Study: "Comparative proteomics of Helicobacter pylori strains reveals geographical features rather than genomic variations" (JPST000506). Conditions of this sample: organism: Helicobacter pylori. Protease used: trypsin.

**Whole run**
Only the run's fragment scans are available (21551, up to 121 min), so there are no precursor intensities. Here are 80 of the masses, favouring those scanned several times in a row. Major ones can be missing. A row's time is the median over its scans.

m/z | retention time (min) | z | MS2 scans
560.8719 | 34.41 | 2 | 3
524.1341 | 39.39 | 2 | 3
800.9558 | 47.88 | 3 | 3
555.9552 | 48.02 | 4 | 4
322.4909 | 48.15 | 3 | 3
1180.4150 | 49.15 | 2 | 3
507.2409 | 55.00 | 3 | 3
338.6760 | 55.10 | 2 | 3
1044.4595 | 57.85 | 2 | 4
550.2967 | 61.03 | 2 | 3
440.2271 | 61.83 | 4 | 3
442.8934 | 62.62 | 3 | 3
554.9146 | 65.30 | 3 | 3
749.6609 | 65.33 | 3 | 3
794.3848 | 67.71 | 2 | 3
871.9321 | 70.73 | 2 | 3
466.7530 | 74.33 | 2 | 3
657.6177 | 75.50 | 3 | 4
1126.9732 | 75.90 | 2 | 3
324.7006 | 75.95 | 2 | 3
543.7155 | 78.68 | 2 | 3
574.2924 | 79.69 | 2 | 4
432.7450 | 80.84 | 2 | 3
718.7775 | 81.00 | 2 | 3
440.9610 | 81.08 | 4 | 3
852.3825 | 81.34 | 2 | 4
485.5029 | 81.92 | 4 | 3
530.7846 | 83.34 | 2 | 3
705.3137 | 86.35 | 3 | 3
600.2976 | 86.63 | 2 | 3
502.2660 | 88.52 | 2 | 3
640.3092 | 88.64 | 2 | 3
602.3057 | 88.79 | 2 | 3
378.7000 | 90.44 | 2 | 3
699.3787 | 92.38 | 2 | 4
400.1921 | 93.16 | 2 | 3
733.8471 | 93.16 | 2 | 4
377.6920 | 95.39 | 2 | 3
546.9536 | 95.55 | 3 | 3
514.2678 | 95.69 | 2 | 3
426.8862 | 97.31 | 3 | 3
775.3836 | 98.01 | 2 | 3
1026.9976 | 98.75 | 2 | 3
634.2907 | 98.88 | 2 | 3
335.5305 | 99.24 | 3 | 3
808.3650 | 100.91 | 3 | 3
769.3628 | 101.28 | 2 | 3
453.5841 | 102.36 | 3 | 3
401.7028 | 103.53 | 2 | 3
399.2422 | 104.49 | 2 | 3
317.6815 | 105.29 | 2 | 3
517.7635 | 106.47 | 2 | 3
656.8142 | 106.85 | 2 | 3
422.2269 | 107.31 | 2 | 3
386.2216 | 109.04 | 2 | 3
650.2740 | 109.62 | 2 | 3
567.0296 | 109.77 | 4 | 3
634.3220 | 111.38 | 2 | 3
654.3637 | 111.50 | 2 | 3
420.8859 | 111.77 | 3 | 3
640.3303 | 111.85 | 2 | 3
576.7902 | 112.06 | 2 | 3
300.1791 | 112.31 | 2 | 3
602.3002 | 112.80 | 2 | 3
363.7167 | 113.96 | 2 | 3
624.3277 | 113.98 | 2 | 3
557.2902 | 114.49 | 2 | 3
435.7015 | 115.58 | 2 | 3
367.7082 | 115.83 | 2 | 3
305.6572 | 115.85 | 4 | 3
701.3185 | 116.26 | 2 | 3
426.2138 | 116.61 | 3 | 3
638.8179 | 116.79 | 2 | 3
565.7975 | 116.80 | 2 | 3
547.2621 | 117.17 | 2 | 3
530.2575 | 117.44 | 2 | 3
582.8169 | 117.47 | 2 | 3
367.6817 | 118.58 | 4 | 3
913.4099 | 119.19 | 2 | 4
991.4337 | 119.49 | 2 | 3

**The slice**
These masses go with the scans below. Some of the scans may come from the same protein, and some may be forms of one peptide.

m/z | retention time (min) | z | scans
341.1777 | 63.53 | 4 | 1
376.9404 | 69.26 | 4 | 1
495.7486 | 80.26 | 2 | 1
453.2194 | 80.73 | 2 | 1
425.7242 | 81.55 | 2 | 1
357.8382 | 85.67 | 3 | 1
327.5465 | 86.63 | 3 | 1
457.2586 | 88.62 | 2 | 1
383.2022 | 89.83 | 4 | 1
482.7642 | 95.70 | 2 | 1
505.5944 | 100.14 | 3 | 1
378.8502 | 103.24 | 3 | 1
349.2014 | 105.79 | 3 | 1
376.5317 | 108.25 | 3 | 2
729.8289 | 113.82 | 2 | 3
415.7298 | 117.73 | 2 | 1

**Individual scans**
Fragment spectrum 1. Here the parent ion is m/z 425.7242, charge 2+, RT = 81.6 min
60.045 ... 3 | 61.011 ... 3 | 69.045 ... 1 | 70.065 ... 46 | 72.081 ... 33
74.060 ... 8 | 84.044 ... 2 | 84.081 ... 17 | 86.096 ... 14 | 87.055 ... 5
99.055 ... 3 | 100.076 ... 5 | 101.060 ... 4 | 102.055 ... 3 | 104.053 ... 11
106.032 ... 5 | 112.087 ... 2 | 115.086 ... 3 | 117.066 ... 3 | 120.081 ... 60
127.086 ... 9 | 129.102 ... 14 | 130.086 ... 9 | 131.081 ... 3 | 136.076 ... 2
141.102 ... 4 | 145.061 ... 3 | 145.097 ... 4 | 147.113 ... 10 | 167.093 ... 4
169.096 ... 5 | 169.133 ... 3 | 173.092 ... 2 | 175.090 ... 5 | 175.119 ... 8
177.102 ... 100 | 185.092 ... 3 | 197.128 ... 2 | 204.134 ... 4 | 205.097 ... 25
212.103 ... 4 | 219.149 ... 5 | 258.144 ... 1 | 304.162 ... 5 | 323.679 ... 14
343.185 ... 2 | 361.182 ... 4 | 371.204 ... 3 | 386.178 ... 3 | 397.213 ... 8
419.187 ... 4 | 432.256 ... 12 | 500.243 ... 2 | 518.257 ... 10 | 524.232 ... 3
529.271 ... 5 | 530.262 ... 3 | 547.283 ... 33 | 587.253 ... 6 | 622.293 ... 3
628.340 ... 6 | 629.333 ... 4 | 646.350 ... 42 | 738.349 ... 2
Match: GFVDREK
Match confidence: firm, 98%
Source protein: a variant or close relative of ATP-binding protein (HGK51_00075, A0ABD7CAY4)
Peaks accounted for: 72.081 = Imm-V, 84.044 = Imm-E-H2O, 84.081 = Imm-K-NH3, 102.055 = Imm-E, 112.087 = Imm-R-NH3, 120.081 = Imm-F, 129.102 = y1-H2O, 130.086 = y1-NH3, 147.113 = y1, 177.102 = a2, 205.097 = b2, 258.144 = y2-H2O, 304.162 = b3, 323.679 = y5^2+, 371.204 = int(VDR), 397.213 = y6^2+, 419.187 = b4, 432.256 = y3, 500.243 = int(VDRE), 529.271 = y4-H2O, 547.283 = y4, 628.340 = y5-H2O, 646.350 = y5

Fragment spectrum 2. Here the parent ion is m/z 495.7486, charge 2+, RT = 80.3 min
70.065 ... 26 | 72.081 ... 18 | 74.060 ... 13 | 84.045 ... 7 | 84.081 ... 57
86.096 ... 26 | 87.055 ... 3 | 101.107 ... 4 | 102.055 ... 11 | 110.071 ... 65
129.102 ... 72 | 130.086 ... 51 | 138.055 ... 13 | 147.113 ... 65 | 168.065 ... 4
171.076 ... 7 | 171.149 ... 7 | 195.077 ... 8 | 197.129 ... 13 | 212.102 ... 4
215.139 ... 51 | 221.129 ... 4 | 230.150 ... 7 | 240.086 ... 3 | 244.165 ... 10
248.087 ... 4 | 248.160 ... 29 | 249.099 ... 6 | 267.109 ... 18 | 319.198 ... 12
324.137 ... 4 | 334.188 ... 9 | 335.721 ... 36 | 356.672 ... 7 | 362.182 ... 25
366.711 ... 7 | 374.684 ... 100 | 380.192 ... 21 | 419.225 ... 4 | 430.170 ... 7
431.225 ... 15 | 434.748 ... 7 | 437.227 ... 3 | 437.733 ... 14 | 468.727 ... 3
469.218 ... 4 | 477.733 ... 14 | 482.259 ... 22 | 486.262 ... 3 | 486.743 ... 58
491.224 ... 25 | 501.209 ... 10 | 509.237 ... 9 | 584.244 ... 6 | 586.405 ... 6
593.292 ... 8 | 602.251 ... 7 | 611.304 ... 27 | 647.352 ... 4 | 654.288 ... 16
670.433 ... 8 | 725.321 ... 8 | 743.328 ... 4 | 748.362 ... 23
Match: Q[+0.9840]LHEYATK
Match confidence: firm, 99%
Source protein: DUF1104 domain-containing protein (F7218_05370, A0A7K1P0Q4)
Peaks accounted for: 74.060 = Imm-T, 84.045 = Imm-E-H2O, 84.081 = Imm-K-NH3, 86.096 = Imm-L/I, 101.107 = Imm-K, 102.055 = a1, 110.071 = Imm-H, 129.102 = y1-H2O, 130.086 = y1-NH3, 147.113 = y1, 215.139 = a2, 230.150 = y2-H2O, 248.160 = y2, 249.099 = int(HE-H2O), 267.109 = int(HE), 319.198 = y3, 362.182 = b3-H2O, 374.684 = y6^2+, 380.192 = b3, 430.170 = int(HEY), 431.225 = y7^2+, 482.259 = y4, 486.743 = precursor-H2O^2+, 491.224 = b4-H2O, 501.209 = int(HEYA), 509.237 = b4, 593.292 = y5-H2O, 611.304 = y5, 654.288 = b5-H2O, 725.321 = b6-H2O, 743.328 = b6, 748.362 = y6

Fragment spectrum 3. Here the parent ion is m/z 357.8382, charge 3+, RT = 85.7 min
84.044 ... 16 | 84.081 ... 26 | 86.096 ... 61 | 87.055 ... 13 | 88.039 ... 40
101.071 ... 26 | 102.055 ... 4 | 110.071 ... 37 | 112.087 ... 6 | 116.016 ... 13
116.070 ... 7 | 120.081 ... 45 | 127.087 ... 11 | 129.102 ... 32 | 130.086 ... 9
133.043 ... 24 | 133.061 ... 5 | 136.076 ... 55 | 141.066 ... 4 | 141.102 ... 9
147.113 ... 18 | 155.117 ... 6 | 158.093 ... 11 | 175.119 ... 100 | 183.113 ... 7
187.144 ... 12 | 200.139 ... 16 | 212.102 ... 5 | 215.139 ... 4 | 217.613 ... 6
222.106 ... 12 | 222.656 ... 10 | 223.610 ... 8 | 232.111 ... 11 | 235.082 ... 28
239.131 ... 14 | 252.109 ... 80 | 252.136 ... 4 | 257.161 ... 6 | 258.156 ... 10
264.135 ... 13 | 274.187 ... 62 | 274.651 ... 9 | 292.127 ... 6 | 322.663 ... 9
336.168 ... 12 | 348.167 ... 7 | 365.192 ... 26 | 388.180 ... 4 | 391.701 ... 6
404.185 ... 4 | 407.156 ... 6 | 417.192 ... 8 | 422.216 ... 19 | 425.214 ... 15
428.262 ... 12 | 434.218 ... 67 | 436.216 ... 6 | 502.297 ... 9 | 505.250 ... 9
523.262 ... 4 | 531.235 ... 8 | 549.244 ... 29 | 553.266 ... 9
Match: NHIGTDC[+57.0215]VR
Match confidence: firm, 99%
Source protein: Succinyldiaminopimelate transaminase (F7218_07455, A0A7K1P1V2)
Peaks accounted for: 86.096 = Imm-L/I, 87.055 = a1, 88.039 = Imm-D, 110.071 = Imm-H, 112.087 = Imm-R-NH3, 133.043 = Imm-C(cam), 158.093 = y1-NH3, 175.119 = y1, 217.613 = y3^2+, 235.082 = b2-NH3, 252.109 = b2, 257.161 = y2-NH3, 274.187 = y2, 348.167 = b3-NH3, 365.192 = b3, 417.192 = y3-NH3, 422.216 = b4, 434.218 = y3, 505.250 = b5-H2O, 523.262 = b5, 531.235 = y4-H2O, 549.244 = y4

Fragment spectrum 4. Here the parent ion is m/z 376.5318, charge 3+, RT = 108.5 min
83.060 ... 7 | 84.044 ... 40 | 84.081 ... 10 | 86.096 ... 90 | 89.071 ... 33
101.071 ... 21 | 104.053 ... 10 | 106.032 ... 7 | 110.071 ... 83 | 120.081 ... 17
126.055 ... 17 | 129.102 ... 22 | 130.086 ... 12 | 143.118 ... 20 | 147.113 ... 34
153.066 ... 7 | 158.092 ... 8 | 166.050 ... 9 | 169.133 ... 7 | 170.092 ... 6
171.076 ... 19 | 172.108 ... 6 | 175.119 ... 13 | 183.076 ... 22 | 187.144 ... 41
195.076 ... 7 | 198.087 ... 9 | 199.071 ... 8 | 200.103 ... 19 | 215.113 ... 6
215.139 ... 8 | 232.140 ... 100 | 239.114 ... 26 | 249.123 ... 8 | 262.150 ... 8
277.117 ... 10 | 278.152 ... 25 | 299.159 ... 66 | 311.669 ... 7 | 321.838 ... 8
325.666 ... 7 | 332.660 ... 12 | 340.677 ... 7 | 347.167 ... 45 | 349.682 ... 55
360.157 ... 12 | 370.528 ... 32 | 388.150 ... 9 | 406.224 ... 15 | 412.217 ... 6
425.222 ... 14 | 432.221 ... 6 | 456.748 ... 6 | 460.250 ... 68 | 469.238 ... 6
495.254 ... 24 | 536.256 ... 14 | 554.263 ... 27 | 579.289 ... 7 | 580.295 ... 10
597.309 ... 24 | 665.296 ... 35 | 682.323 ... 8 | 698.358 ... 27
Match: QSTITHIDGR
Match confidence: firm, 99%
Source protein: Large ribosomal subunit protein uL18 (rplR, P56043)
Peaks accounted for: 84.044 = Imm-Q-NH3, 86.096 = Imm-L/I, 101.071 = a1, 110.071 = Imm-H, 158.092 = y1-NH3, 175.119 = y1, 187.144 = int(TI-CO), 198.087 = b2-H2O, 199.071 = b2-NH3, 215.113 = y2-NH3, 215.139 = int(TI), 232.140 = y2, 239.114 = int(TH), 299.159 = y5^2+, 325.666 = b6-H2O^2+, 340.677 = y6-H2O^2+, 347.167 = y3, 349.682 = y6^2+, 370.528 = precursor-H2O^3+, 406.224 = y7^2+, 412.217 = b4-H2O, 456.748 = y8^2+, 460.250 = y4, 597.309 = y5, 698.358 = y6

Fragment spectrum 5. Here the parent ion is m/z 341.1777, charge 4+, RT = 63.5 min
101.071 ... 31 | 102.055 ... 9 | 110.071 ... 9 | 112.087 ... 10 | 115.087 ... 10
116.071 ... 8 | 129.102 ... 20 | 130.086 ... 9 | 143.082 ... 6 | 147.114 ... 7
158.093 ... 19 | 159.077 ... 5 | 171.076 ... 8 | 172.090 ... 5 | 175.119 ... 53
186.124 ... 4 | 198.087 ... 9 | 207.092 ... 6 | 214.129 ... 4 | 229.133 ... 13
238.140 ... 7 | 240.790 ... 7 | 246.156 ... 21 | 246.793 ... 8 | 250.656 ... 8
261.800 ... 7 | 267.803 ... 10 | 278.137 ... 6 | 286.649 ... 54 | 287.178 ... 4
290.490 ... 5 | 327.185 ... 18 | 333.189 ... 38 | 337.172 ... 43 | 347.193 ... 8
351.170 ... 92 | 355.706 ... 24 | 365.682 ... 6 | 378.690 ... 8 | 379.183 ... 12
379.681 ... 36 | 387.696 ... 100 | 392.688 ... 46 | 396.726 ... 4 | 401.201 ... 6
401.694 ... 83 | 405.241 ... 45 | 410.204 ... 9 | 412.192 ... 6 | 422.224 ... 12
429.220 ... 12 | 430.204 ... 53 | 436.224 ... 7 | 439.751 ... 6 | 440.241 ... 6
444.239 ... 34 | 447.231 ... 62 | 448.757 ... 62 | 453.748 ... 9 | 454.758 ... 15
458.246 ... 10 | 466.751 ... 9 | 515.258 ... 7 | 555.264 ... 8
Match: RGSRDETINSAR
Match confidence: firm, 99%
Source protein: 36 kDa antigen (HP_1488, P94851) (or a close relative)
Peaks accounted for: 102.055 = Imm-E, 112.087 = Imm-R-NH3, 158.093 = y1-NH3, 159.077 = int(SA), 175.119 = y1, 214.129 = b2, 229.133 = b4^2+, 246.156 = y2, 278.137 = b5-NH3^2+, 286.649 = b5^2+, 333.189 = y3, 351.170 = b6^2+, 392.688 = b7-H2O^2+, 401.694 = b7^2+, 429.220 = y4-H2O, 430.204 = y4-NH3, 440.241 = b4-NH3, 447.231 = y4, 515.258 = b9^2+, 555.264 = b5-NH3

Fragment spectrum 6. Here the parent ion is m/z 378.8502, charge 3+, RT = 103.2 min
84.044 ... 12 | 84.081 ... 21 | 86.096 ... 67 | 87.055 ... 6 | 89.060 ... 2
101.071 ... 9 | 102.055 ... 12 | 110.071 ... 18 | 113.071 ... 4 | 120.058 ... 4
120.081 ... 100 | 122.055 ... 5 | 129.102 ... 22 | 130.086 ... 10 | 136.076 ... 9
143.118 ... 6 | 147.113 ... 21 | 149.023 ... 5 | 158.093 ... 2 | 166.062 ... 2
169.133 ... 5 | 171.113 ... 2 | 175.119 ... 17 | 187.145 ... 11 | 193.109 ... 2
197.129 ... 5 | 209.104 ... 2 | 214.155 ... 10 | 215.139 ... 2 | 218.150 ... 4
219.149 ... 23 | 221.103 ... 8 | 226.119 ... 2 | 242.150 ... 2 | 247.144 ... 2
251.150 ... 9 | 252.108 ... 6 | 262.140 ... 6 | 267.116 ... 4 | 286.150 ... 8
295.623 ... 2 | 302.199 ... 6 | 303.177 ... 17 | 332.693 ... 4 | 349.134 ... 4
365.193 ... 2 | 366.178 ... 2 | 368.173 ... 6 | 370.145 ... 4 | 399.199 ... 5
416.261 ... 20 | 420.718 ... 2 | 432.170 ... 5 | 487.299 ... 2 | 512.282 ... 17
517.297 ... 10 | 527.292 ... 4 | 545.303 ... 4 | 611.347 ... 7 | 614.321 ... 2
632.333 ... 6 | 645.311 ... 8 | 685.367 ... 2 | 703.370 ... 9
Match: FM[+15.9949]HASELQR
Match confidence: firm, 99%
Source protein: UDP-N-acetylglucosamine 1-carboxyvinyltransferase (murA, P56189)
Peaks accounted for: 84.044 = Imm-E-H2O, 86.096 = Imm-L/I, 101.071 = Imm-Q, 102.055 = Imm-E, 110.071 = Imm-H, 120.081 = Imm-F, 158.093 = y1-NH3, 175.119 = y1, 209.104 = int(HA), 214.155 = int(LQ-CO), 242.150 = int(LQ), 252.108 = b4^2+, 267.116 = a2, 286.150 = y2-NH3, 295.623 = b5^2+, 303.177 = y2, 368.173 = b3-CH4SO, 416.261 = y3, 420.718 = y7^2+, 432.170 = b3, 527.292 = y4-H2O, 545.303 = y4, 614.321 = y5-H2O, 632.333 = y5, 685.367 = y6-H2O, 703.370 = y6

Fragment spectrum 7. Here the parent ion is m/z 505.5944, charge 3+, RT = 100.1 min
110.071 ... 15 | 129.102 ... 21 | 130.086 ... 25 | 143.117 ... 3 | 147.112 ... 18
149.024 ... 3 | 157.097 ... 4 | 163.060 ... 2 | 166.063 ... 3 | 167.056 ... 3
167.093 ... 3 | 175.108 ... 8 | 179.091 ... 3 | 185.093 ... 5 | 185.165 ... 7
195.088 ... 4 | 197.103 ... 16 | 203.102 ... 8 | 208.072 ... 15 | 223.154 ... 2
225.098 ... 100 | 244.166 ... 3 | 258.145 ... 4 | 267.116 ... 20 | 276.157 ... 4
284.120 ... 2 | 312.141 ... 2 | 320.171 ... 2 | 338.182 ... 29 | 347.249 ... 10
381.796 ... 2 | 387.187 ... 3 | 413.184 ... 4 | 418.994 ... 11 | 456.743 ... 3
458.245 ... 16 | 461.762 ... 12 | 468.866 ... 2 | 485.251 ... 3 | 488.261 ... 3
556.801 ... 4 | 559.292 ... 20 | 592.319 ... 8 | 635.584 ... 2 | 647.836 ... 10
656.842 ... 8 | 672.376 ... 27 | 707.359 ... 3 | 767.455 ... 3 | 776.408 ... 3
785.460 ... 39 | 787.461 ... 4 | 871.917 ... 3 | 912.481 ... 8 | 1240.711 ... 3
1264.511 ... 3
Match: TTEATVHEIKEEK
Match confidence: firm, 99%
Source protein: Chaperonin GroEL (groEL, P42383)
Peaks accounted for: 110.071 = Imm-H, 129.102 = y1-H2O, 130.086 = y1-NH3, 147.112 = y1, 175.108 = a2, 185.093 = b2-H2O, 203.102 = b2, 258.145 = y2-H2O, 276.157 = y2, 320.171 = int(TVH-H2O), 338.182 = int(TVH), 387.187 = y3-H2O, 456.743 = y7^2+, 556.801 = y9^2+, 592.319 = y10^2+, 647.836 = y11-H2O^2+, 656.842 = y11^2+, 707.359 = y12^2+, 912.481 = y7

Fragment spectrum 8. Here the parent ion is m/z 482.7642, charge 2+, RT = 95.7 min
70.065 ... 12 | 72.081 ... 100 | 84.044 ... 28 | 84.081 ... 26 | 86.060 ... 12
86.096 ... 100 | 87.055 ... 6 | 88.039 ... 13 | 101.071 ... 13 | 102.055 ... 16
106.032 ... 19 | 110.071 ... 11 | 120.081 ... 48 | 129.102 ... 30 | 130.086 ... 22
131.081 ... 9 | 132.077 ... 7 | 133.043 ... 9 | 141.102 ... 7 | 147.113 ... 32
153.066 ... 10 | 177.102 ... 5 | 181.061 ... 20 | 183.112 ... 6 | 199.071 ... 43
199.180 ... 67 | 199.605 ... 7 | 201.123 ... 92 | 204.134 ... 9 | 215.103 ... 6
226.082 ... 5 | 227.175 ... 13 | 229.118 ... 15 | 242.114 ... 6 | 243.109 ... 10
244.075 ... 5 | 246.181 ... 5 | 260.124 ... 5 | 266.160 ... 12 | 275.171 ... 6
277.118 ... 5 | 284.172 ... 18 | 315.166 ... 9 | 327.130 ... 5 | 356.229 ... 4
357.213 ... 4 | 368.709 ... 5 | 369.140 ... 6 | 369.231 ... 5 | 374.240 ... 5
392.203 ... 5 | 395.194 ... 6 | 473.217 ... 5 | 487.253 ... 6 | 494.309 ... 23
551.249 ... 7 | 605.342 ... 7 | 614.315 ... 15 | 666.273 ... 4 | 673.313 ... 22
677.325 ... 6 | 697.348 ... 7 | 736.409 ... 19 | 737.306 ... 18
Match: DINQPIHK
Match confidence: tentative, 55%
Not ruled out: something unlisted (tentative, 45%)
Source protein: Restriction endonuclease (HG562_01820, A0AAE7PLY7), if the peptide is right
Peaks accounted for: 70.065 = Imm-P, 84.044 = Imm-Q-NH3, 84.081 = Imm-K-NH3, 86.096 = Imm-L/I, 87.055 = Imm-N, 88.039 = a1, 101.071 = Imm-Q, 110.071 = Imm-H, 129.102 = y1-H2O, 130.086 = y1-NH3, 147.113 = y1, 201.123 = a2, 229.118 = b2, 266.160 = y2-H2O, 284.172 = y2, 315.166 = a3, 368.709 = y6^2+, 494.309 = y4, 551.249 = b5-NH3, 605.342 = y5-NH3, 736.409 = y6

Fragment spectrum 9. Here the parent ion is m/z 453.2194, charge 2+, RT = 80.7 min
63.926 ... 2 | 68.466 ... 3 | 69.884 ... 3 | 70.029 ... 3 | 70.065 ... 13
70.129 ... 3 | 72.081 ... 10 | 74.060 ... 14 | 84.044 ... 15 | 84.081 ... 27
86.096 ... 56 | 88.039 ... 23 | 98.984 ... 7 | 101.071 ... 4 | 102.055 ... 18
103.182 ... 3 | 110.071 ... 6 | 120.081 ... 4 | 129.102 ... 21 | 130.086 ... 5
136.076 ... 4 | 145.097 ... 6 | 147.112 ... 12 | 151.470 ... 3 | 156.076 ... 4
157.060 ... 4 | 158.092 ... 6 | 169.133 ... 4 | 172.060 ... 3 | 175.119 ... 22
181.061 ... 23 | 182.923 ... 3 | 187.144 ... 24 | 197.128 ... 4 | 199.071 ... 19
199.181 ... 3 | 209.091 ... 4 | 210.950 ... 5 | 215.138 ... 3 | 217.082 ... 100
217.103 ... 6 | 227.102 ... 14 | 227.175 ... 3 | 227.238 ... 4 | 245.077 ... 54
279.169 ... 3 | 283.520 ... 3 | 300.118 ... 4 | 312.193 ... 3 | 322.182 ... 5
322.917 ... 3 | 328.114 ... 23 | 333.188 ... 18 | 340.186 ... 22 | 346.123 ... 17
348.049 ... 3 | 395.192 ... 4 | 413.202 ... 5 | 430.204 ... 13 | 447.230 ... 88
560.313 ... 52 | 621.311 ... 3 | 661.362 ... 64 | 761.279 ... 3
Against scan 5, the neutral mass is about 456.26 Da lighter. Recurring here: scan 5's y1, y3 and y4.
Match: DETINSAR
Match confidence: good, 90%
Source protein: 36 kDa antigen (HP_1488, P94851) (or a close relative)
Peaks accounted for: 74.060 = Imm-T, 84.044 = Imm-E-H2O, 86.096 = Imm-L/I, 88.039 = a1, 102.055 = Imm-E, 158.092 = y1-NH3, 175.119 = y1, 187.144 = int(TI-CO), 197.128 = int(TI-H2O), 215.138 = int(TI), 217.082 = a2, 245.077 = b2, 322.182 = y6-H2O^2+, 328.114 = b3-H2O, 333.188 = y3, 346.123 = b3, 430.204 = y4-NH3, 447.230 = y4, 560.313 = y5, 661.362 = y6

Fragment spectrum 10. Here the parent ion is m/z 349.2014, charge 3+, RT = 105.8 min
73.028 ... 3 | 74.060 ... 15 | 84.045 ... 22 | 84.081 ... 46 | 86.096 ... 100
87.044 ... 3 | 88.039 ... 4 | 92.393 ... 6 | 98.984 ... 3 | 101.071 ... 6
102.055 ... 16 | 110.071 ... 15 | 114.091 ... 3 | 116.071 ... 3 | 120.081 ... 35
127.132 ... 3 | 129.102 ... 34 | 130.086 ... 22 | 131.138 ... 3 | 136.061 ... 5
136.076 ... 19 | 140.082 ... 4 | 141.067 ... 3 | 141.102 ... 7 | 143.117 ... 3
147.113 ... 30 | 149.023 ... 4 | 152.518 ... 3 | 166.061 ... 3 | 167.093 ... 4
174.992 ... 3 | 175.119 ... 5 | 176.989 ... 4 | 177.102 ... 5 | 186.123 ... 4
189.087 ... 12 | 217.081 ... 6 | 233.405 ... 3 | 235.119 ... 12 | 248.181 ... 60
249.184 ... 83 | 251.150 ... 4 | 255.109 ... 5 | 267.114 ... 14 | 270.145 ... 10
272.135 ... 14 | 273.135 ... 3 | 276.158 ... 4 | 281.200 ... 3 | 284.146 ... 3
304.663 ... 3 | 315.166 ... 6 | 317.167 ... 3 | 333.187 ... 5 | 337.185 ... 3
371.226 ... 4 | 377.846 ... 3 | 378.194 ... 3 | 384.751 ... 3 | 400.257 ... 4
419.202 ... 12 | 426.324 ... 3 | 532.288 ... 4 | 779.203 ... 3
Match: unassigned

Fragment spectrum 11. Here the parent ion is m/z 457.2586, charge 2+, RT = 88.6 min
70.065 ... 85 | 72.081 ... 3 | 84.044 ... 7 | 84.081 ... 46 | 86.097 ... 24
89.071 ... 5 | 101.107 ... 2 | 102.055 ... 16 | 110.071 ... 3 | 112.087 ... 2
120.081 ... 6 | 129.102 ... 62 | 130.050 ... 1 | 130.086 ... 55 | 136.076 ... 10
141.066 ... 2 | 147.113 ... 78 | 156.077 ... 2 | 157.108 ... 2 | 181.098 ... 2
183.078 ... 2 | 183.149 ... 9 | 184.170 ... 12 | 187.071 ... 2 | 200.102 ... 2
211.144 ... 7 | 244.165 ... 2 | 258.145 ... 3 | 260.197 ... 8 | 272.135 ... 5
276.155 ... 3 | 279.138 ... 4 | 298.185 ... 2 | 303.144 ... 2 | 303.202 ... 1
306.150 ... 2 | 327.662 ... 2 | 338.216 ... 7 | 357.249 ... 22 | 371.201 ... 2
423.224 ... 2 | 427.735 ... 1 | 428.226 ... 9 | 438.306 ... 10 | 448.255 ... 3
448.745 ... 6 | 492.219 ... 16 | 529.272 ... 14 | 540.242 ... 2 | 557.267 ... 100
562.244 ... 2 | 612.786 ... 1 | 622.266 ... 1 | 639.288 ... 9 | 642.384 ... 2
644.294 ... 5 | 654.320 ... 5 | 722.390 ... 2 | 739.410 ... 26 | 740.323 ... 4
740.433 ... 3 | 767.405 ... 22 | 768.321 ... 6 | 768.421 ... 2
Match: RDVGEPLK
Match confidence: firm, 99%
Source protein: Disulfide bond formation protein B (HGK51_02920, A0ABD7CBW6)
Peaks accounted for: 70.065 = Imm-P, 72.081 = Imm-V, 84.044 = Imm-E-H2O, 84.081 = Imm-K-NH3, 86.097 = Imm-L/I, 101.107 = Imm-K, 102.055 = Imm-E, 112.087 = Imm-R-NH3, 129.102 = y1-H2O, 130.086 = y1-NH3, 147.113 = y1, 183.149 = int(PL-CO), 187.071 = int(GE), 211.144 = int(PL), 260.197 = y2, 272.135 = b2, 279.138 = b5^2+, 327.662 = b6^2+, 357.249 = y3, 371.201 = b3, 428.226 = b4, 448.255 = precursor-H2O^2+, 448.745 = precursor-NH3^2+, 529.272 = a5, 540.242 = b5-NH3, 557.267 = b5, 642.384 = y6, 654.320 = b6, 739.410 = a7, 767.405 = b7

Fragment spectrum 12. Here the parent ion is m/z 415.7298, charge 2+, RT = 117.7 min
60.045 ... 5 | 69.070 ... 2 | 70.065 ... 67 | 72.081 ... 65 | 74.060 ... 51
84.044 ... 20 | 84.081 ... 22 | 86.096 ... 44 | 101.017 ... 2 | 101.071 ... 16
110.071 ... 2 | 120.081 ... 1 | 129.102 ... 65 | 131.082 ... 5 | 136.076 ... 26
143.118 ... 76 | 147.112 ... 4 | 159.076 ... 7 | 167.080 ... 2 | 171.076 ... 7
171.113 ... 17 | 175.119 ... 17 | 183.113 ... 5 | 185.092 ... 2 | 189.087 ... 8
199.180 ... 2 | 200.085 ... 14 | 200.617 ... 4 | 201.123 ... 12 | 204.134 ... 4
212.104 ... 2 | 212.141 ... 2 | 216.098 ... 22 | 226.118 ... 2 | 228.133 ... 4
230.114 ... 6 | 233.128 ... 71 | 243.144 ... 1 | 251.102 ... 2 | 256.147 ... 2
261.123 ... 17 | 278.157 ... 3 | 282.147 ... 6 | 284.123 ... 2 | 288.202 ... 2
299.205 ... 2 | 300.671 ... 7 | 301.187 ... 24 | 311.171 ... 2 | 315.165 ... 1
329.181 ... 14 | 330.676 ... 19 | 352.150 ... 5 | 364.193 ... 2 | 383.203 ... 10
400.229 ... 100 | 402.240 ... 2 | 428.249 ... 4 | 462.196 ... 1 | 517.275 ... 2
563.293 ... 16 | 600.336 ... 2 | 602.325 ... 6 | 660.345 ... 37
Match: AVPYPQR
Match confidence: speculative, 25%
Not ruled out: something unlisted (fair, 75%)
Source protein: Beta-casein (CSN2, P02666, Bos taurus), a common contaminant, if the peptide is right
Peaks accounted for: 70.065 = Imm-P, 72.081 = Imm-V, 84.044 = Imm-Q-NH3, 101.071 = Imm-Q, 136.076 = Imm-Y, 143.118 = a2, 171.113 = b2, 175.119 = y1, 226.118 = int(PQ), 233.128 = int(PY-CO), 261.123 = int(PY), 282.147 = y4^2+, 330.676 = y5^2+, 383.203 = y3-NH3, 400.229 = y3, 563.293 = y4, 660.345 = y5

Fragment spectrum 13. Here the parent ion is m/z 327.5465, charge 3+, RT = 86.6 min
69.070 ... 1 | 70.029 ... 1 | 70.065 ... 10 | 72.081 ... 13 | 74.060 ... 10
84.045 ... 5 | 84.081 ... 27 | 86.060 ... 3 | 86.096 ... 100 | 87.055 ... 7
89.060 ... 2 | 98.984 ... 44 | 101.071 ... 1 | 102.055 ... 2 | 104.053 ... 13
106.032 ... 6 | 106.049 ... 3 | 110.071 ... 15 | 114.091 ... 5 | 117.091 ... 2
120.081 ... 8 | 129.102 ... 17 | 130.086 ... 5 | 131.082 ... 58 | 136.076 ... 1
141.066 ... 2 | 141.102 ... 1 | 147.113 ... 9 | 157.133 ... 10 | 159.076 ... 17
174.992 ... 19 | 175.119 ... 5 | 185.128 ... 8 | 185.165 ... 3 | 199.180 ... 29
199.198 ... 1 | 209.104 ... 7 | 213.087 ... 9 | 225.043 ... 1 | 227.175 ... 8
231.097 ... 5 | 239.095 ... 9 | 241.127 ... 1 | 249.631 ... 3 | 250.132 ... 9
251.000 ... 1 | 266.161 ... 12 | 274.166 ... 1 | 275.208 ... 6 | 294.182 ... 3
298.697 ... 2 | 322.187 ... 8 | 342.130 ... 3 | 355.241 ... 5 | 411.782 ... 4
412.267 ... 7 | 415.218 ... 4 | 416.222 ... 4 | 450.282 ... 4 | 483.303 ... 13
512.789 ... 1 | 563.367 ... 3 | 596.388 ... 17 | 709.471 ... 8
Match: SALLLAHKK
Match confidence: tentative, 50%
Not ruled out: SAILLAHKK (tentative, 50%)
Source protein: SH3 domain-containing protein (BIZ48_04390, A0A1Q9J916)
Fragments explained for the first candidate: 74.060 = y1^2+, 84.081 = Imm-K-NH3, 86.096 = Imm-L/I, 110.071 = Imm-H, 129.102 = y1-H2O, 130.086 = y1-NH3, 131.082 = a2, 141.066 = b2-H2O, 147.113 = y1, 157.133 = int(AL-CO), 159.076 = b2, 185.128 = int(AL), 199.180 = int(LL-CO), 209.104 = int(AH), 227.175 = int(LL), 266.161 = int(HK), 275.208 = y2, 298.697 = y5^2+, 322.187 = int(LAH), 355.241 = y6^2+, 411.782 = y7^2+, 412.267 = y3, 450.282 = int(LAHK), 483.303 = y4, 596.388 = y5, 709.471 = y6

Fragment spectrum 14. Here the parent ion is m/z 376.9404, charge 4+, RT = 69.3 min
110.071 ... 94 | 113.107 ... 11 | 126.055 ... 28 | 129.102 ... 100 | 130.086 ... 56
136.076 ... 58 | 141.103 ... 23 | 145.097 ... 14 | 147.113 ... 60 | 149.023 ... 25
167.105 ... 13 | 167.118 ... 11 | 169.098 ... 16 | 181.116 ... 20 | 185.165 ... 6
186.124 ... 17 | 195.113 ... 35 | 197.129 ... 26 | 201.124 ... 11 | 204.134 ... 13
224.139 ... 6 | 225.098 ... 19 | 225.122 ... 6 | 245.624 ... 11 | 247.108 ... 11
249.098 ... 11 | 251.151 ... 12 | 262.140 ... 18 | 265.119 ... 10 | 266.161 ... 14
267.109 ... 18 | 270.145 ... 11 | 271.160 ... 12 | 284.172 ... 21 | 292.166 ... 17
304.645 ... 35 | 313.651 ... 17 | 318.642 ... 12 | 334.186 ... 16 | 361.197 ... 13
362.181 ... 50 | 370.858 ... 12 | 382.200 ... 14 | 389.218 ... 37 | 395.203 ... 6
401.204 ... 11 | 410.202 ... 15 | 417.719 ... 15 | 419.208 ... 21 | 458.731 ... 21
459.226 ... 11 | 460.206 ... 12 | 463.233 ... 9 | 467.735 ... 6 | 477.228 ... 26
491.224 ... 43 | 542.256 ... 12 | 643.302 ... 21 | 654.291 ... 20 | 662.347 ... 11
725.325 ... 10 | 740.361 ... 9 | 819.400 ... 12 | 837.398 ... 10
Match: QLHEYATK[+57.0215]NTDK
Match confidence: good, 90%
Source protein: DUF1104 domain-containing protein (F7218_05370, A0A7K1P0Q4)
Peaks accounted for: 110.071 = Imm-H, 129.102 = y1-H2O, 130.086 = y1-NH3, 136.076 = Imm-Y, 147.113 = y1, 224.139 = b2-H2O, 225.122 = b2-NH3, 245.624 = b4-H2O^2+, 262.140 = y2, 361.197 = b3-H2O, 362.181 = b3-NH3, 382.200 = y6^2+, 417.719 = y7^2+, 460.206 = y4-NH3, 477.228 = y4, 491.224 = b4-NH3, 654.291 = b5-NH3, 662.347 = y5, 725.325 = b6-NH3

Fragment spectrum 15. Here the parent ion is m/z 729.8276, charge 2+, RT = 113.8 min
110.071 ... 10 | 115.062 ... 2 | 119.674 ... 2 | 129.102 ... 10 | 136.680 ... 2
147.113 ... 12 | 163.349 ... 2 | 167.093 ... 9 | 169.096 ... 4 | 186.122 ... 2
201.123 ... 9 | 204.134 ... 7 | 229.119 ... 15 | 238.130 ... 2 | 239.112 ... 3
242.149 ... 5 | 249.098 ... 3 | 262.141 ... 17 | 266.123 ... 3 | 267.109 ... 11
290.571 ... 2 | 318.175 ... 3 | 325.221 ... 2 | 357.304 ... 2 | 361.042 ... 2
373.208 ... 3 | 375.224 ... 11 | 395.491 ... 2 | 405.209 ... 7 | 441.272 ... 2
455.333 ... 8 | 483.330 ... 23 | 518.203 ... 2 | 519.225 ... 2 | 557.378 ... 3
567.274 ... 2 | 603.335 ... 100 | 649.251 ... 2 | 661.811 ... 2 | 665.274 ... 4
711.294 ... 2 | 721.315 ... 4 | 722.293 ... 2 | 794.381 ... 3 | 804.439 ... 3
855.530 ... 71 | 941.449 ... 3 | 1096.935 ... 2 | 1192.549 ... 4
Match: HEGH[+57.0215]FGFNASNGK
Match confidence: fair, 75%
Not ruled out: something unlisted (speculative, 25%)
Source protein: Chaperonin GroEL (groEL, P42383), if the peptide is right
Peaks accounted for: 110.071 = Imm-H, 129.102 = y1-H2O, 147.113 = y1, 186.122 = y2-H2O, 204.134 = y2, 239.112 = a2, 249.098 = b2-H2O, 267.109 = b2, 318.175 = y3, 405.209 = y4, 518.203 = b4, 665.274 = b5, 721.315 = precursor-NH3^2+, 722.293 = b6, 794.381 = y8, 941.449 = y9, 1192.549 = y11

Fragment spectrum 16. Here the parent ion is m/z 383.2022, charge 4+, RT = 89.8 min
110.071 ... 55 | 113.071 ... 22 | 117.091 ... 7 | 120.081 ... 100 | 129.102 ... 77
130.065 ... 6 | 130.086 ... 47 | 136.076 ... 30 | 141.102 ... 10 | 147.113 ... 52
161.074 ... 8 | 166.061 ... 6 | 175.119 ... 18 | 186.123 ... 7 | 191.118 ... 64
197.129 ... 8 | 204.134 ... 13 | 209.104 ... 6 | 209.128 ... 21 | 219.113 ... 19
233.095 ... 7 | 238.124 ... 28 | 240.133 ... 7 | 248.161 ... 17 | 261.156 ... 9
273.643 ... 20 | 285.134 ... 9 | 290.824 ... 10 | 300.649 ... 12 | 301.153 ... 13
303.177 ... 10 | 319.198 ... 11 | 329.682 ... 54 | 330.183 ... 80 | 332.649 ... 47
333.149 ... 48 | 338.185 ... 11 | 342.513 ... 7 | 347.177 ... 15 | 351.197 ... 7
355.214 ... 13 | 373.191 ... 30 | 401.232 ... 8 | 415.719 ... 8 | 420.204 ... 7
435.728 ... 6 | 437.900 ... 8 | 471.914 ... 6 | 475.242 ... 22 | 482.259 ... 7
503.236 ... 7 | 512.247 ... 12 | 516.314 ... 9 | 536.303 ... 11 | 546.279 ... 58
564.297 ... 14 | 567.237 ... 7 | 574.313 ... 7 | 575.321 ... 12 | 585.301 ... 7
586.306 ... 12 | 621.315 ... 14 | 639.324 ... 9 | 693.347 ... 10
Match: AFHKQLH[+57.0215]EYATK
Match confidence: speculative, 15%
Not ruled out: AFH[+57.0215]KQLHEYATK (speculative, 10%); AFHKQLHE[+57.0215]YATK (speculative, 10%); [+57.0215]-AFHKQLHEYATK (speculative, 5%); something unlisted (tentative, 60%)
Source protein: DUF1104 domain-containing protein (F7218_05370, A0A7K1P0Q4), if the peptide is right
Fragments explained for the first candidate: 110.071 = Imm-H, 120.081 = Imm-F, 129.102 = y1-H2O, 130.086 = y1-NH3, 136.076 = Imm-Y, 147.113 = y1, 191.118 = a2, 219.113 = b2, 248.161 = y2, 319.198 = y3, 437.900 = y10^3+, 482.259 = y4

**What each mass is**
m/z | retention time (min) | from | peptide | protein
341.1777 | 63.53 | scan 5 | RGSRDETINSAR | HP_1488 (or a close relative)
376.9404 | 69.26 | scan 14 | QLHEYATK[+57.0215]NTDK | DUF1104 domain-containing protein (A0A7K1P0Q4)
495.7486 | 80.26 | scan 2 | Q[+0.9840]LHEYATK | DUF1104 domain-containing protein (A0A7K1P0Q4)
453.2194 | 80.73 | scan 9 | DETINSAR | HP_1488 (or a close relative)
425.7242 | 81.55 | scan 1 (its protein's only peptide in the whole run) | GFVDREK | a variant or close relative of ATP-binding protein (A0ABD7CAY4) (rests on one peptide)
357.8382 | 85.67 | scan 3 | NHIGTDC[+57.0215]VR | Succinyldiaminopimelate transaminase (A0A7K1P1V2)
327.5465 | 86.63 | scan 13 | SALLLAHKK (I or L uncertain) | SH3 domain-containing protein (A0A1Q9J916)
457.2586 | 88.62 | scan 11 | RDVGEPLK | Disulfide bond formation protein B (A0ABD7CBW6)
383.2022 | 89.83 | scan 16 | AFHKQLH[+57.0215]EYATK (only a guess) | DUF1104 domain-containing protein (A0A7K1P0Q4), if the peptide is right
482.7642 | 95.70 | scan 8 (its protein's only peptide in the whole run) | DINQPIHK (uncertain) | Restriction endonuclease (A0AAE7PLY7), if the peptide is right (rests on one peptide)
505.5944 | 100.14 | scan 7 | TTEATVHEIKEEK | groEL
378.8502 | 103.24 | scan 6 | FM[+15.9949]HASELQR | murA
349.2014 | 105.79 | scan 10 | unknown | -
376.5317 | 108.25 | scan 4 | QSTITHIDGR | rplR
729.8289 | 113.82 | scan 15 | HEGH[+57.0215]FGFNASNGK (uncertain) | groEL, if the peptide is right
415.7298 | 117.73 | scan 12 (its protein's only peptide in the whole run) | AVPYPQR (only a guess) | CSN2 of Bos taurus, a contaminant, if the peptide is right (rests on one peptide)

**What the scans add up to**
- Scans 2 and 14: 2 peptides of DUF1104 domain-containing protein (F7218_05370, A0A7K1P0Q4). These scans cover residues 68-79 of its 156 residues. Scan 16 may belong here too.
- Scans 5 and 9: 2 peptides of 36 kDa antigen (HP_1488, P94851). These scans cover residues 105-116 of its 329 residues. Each could also come from a close relative.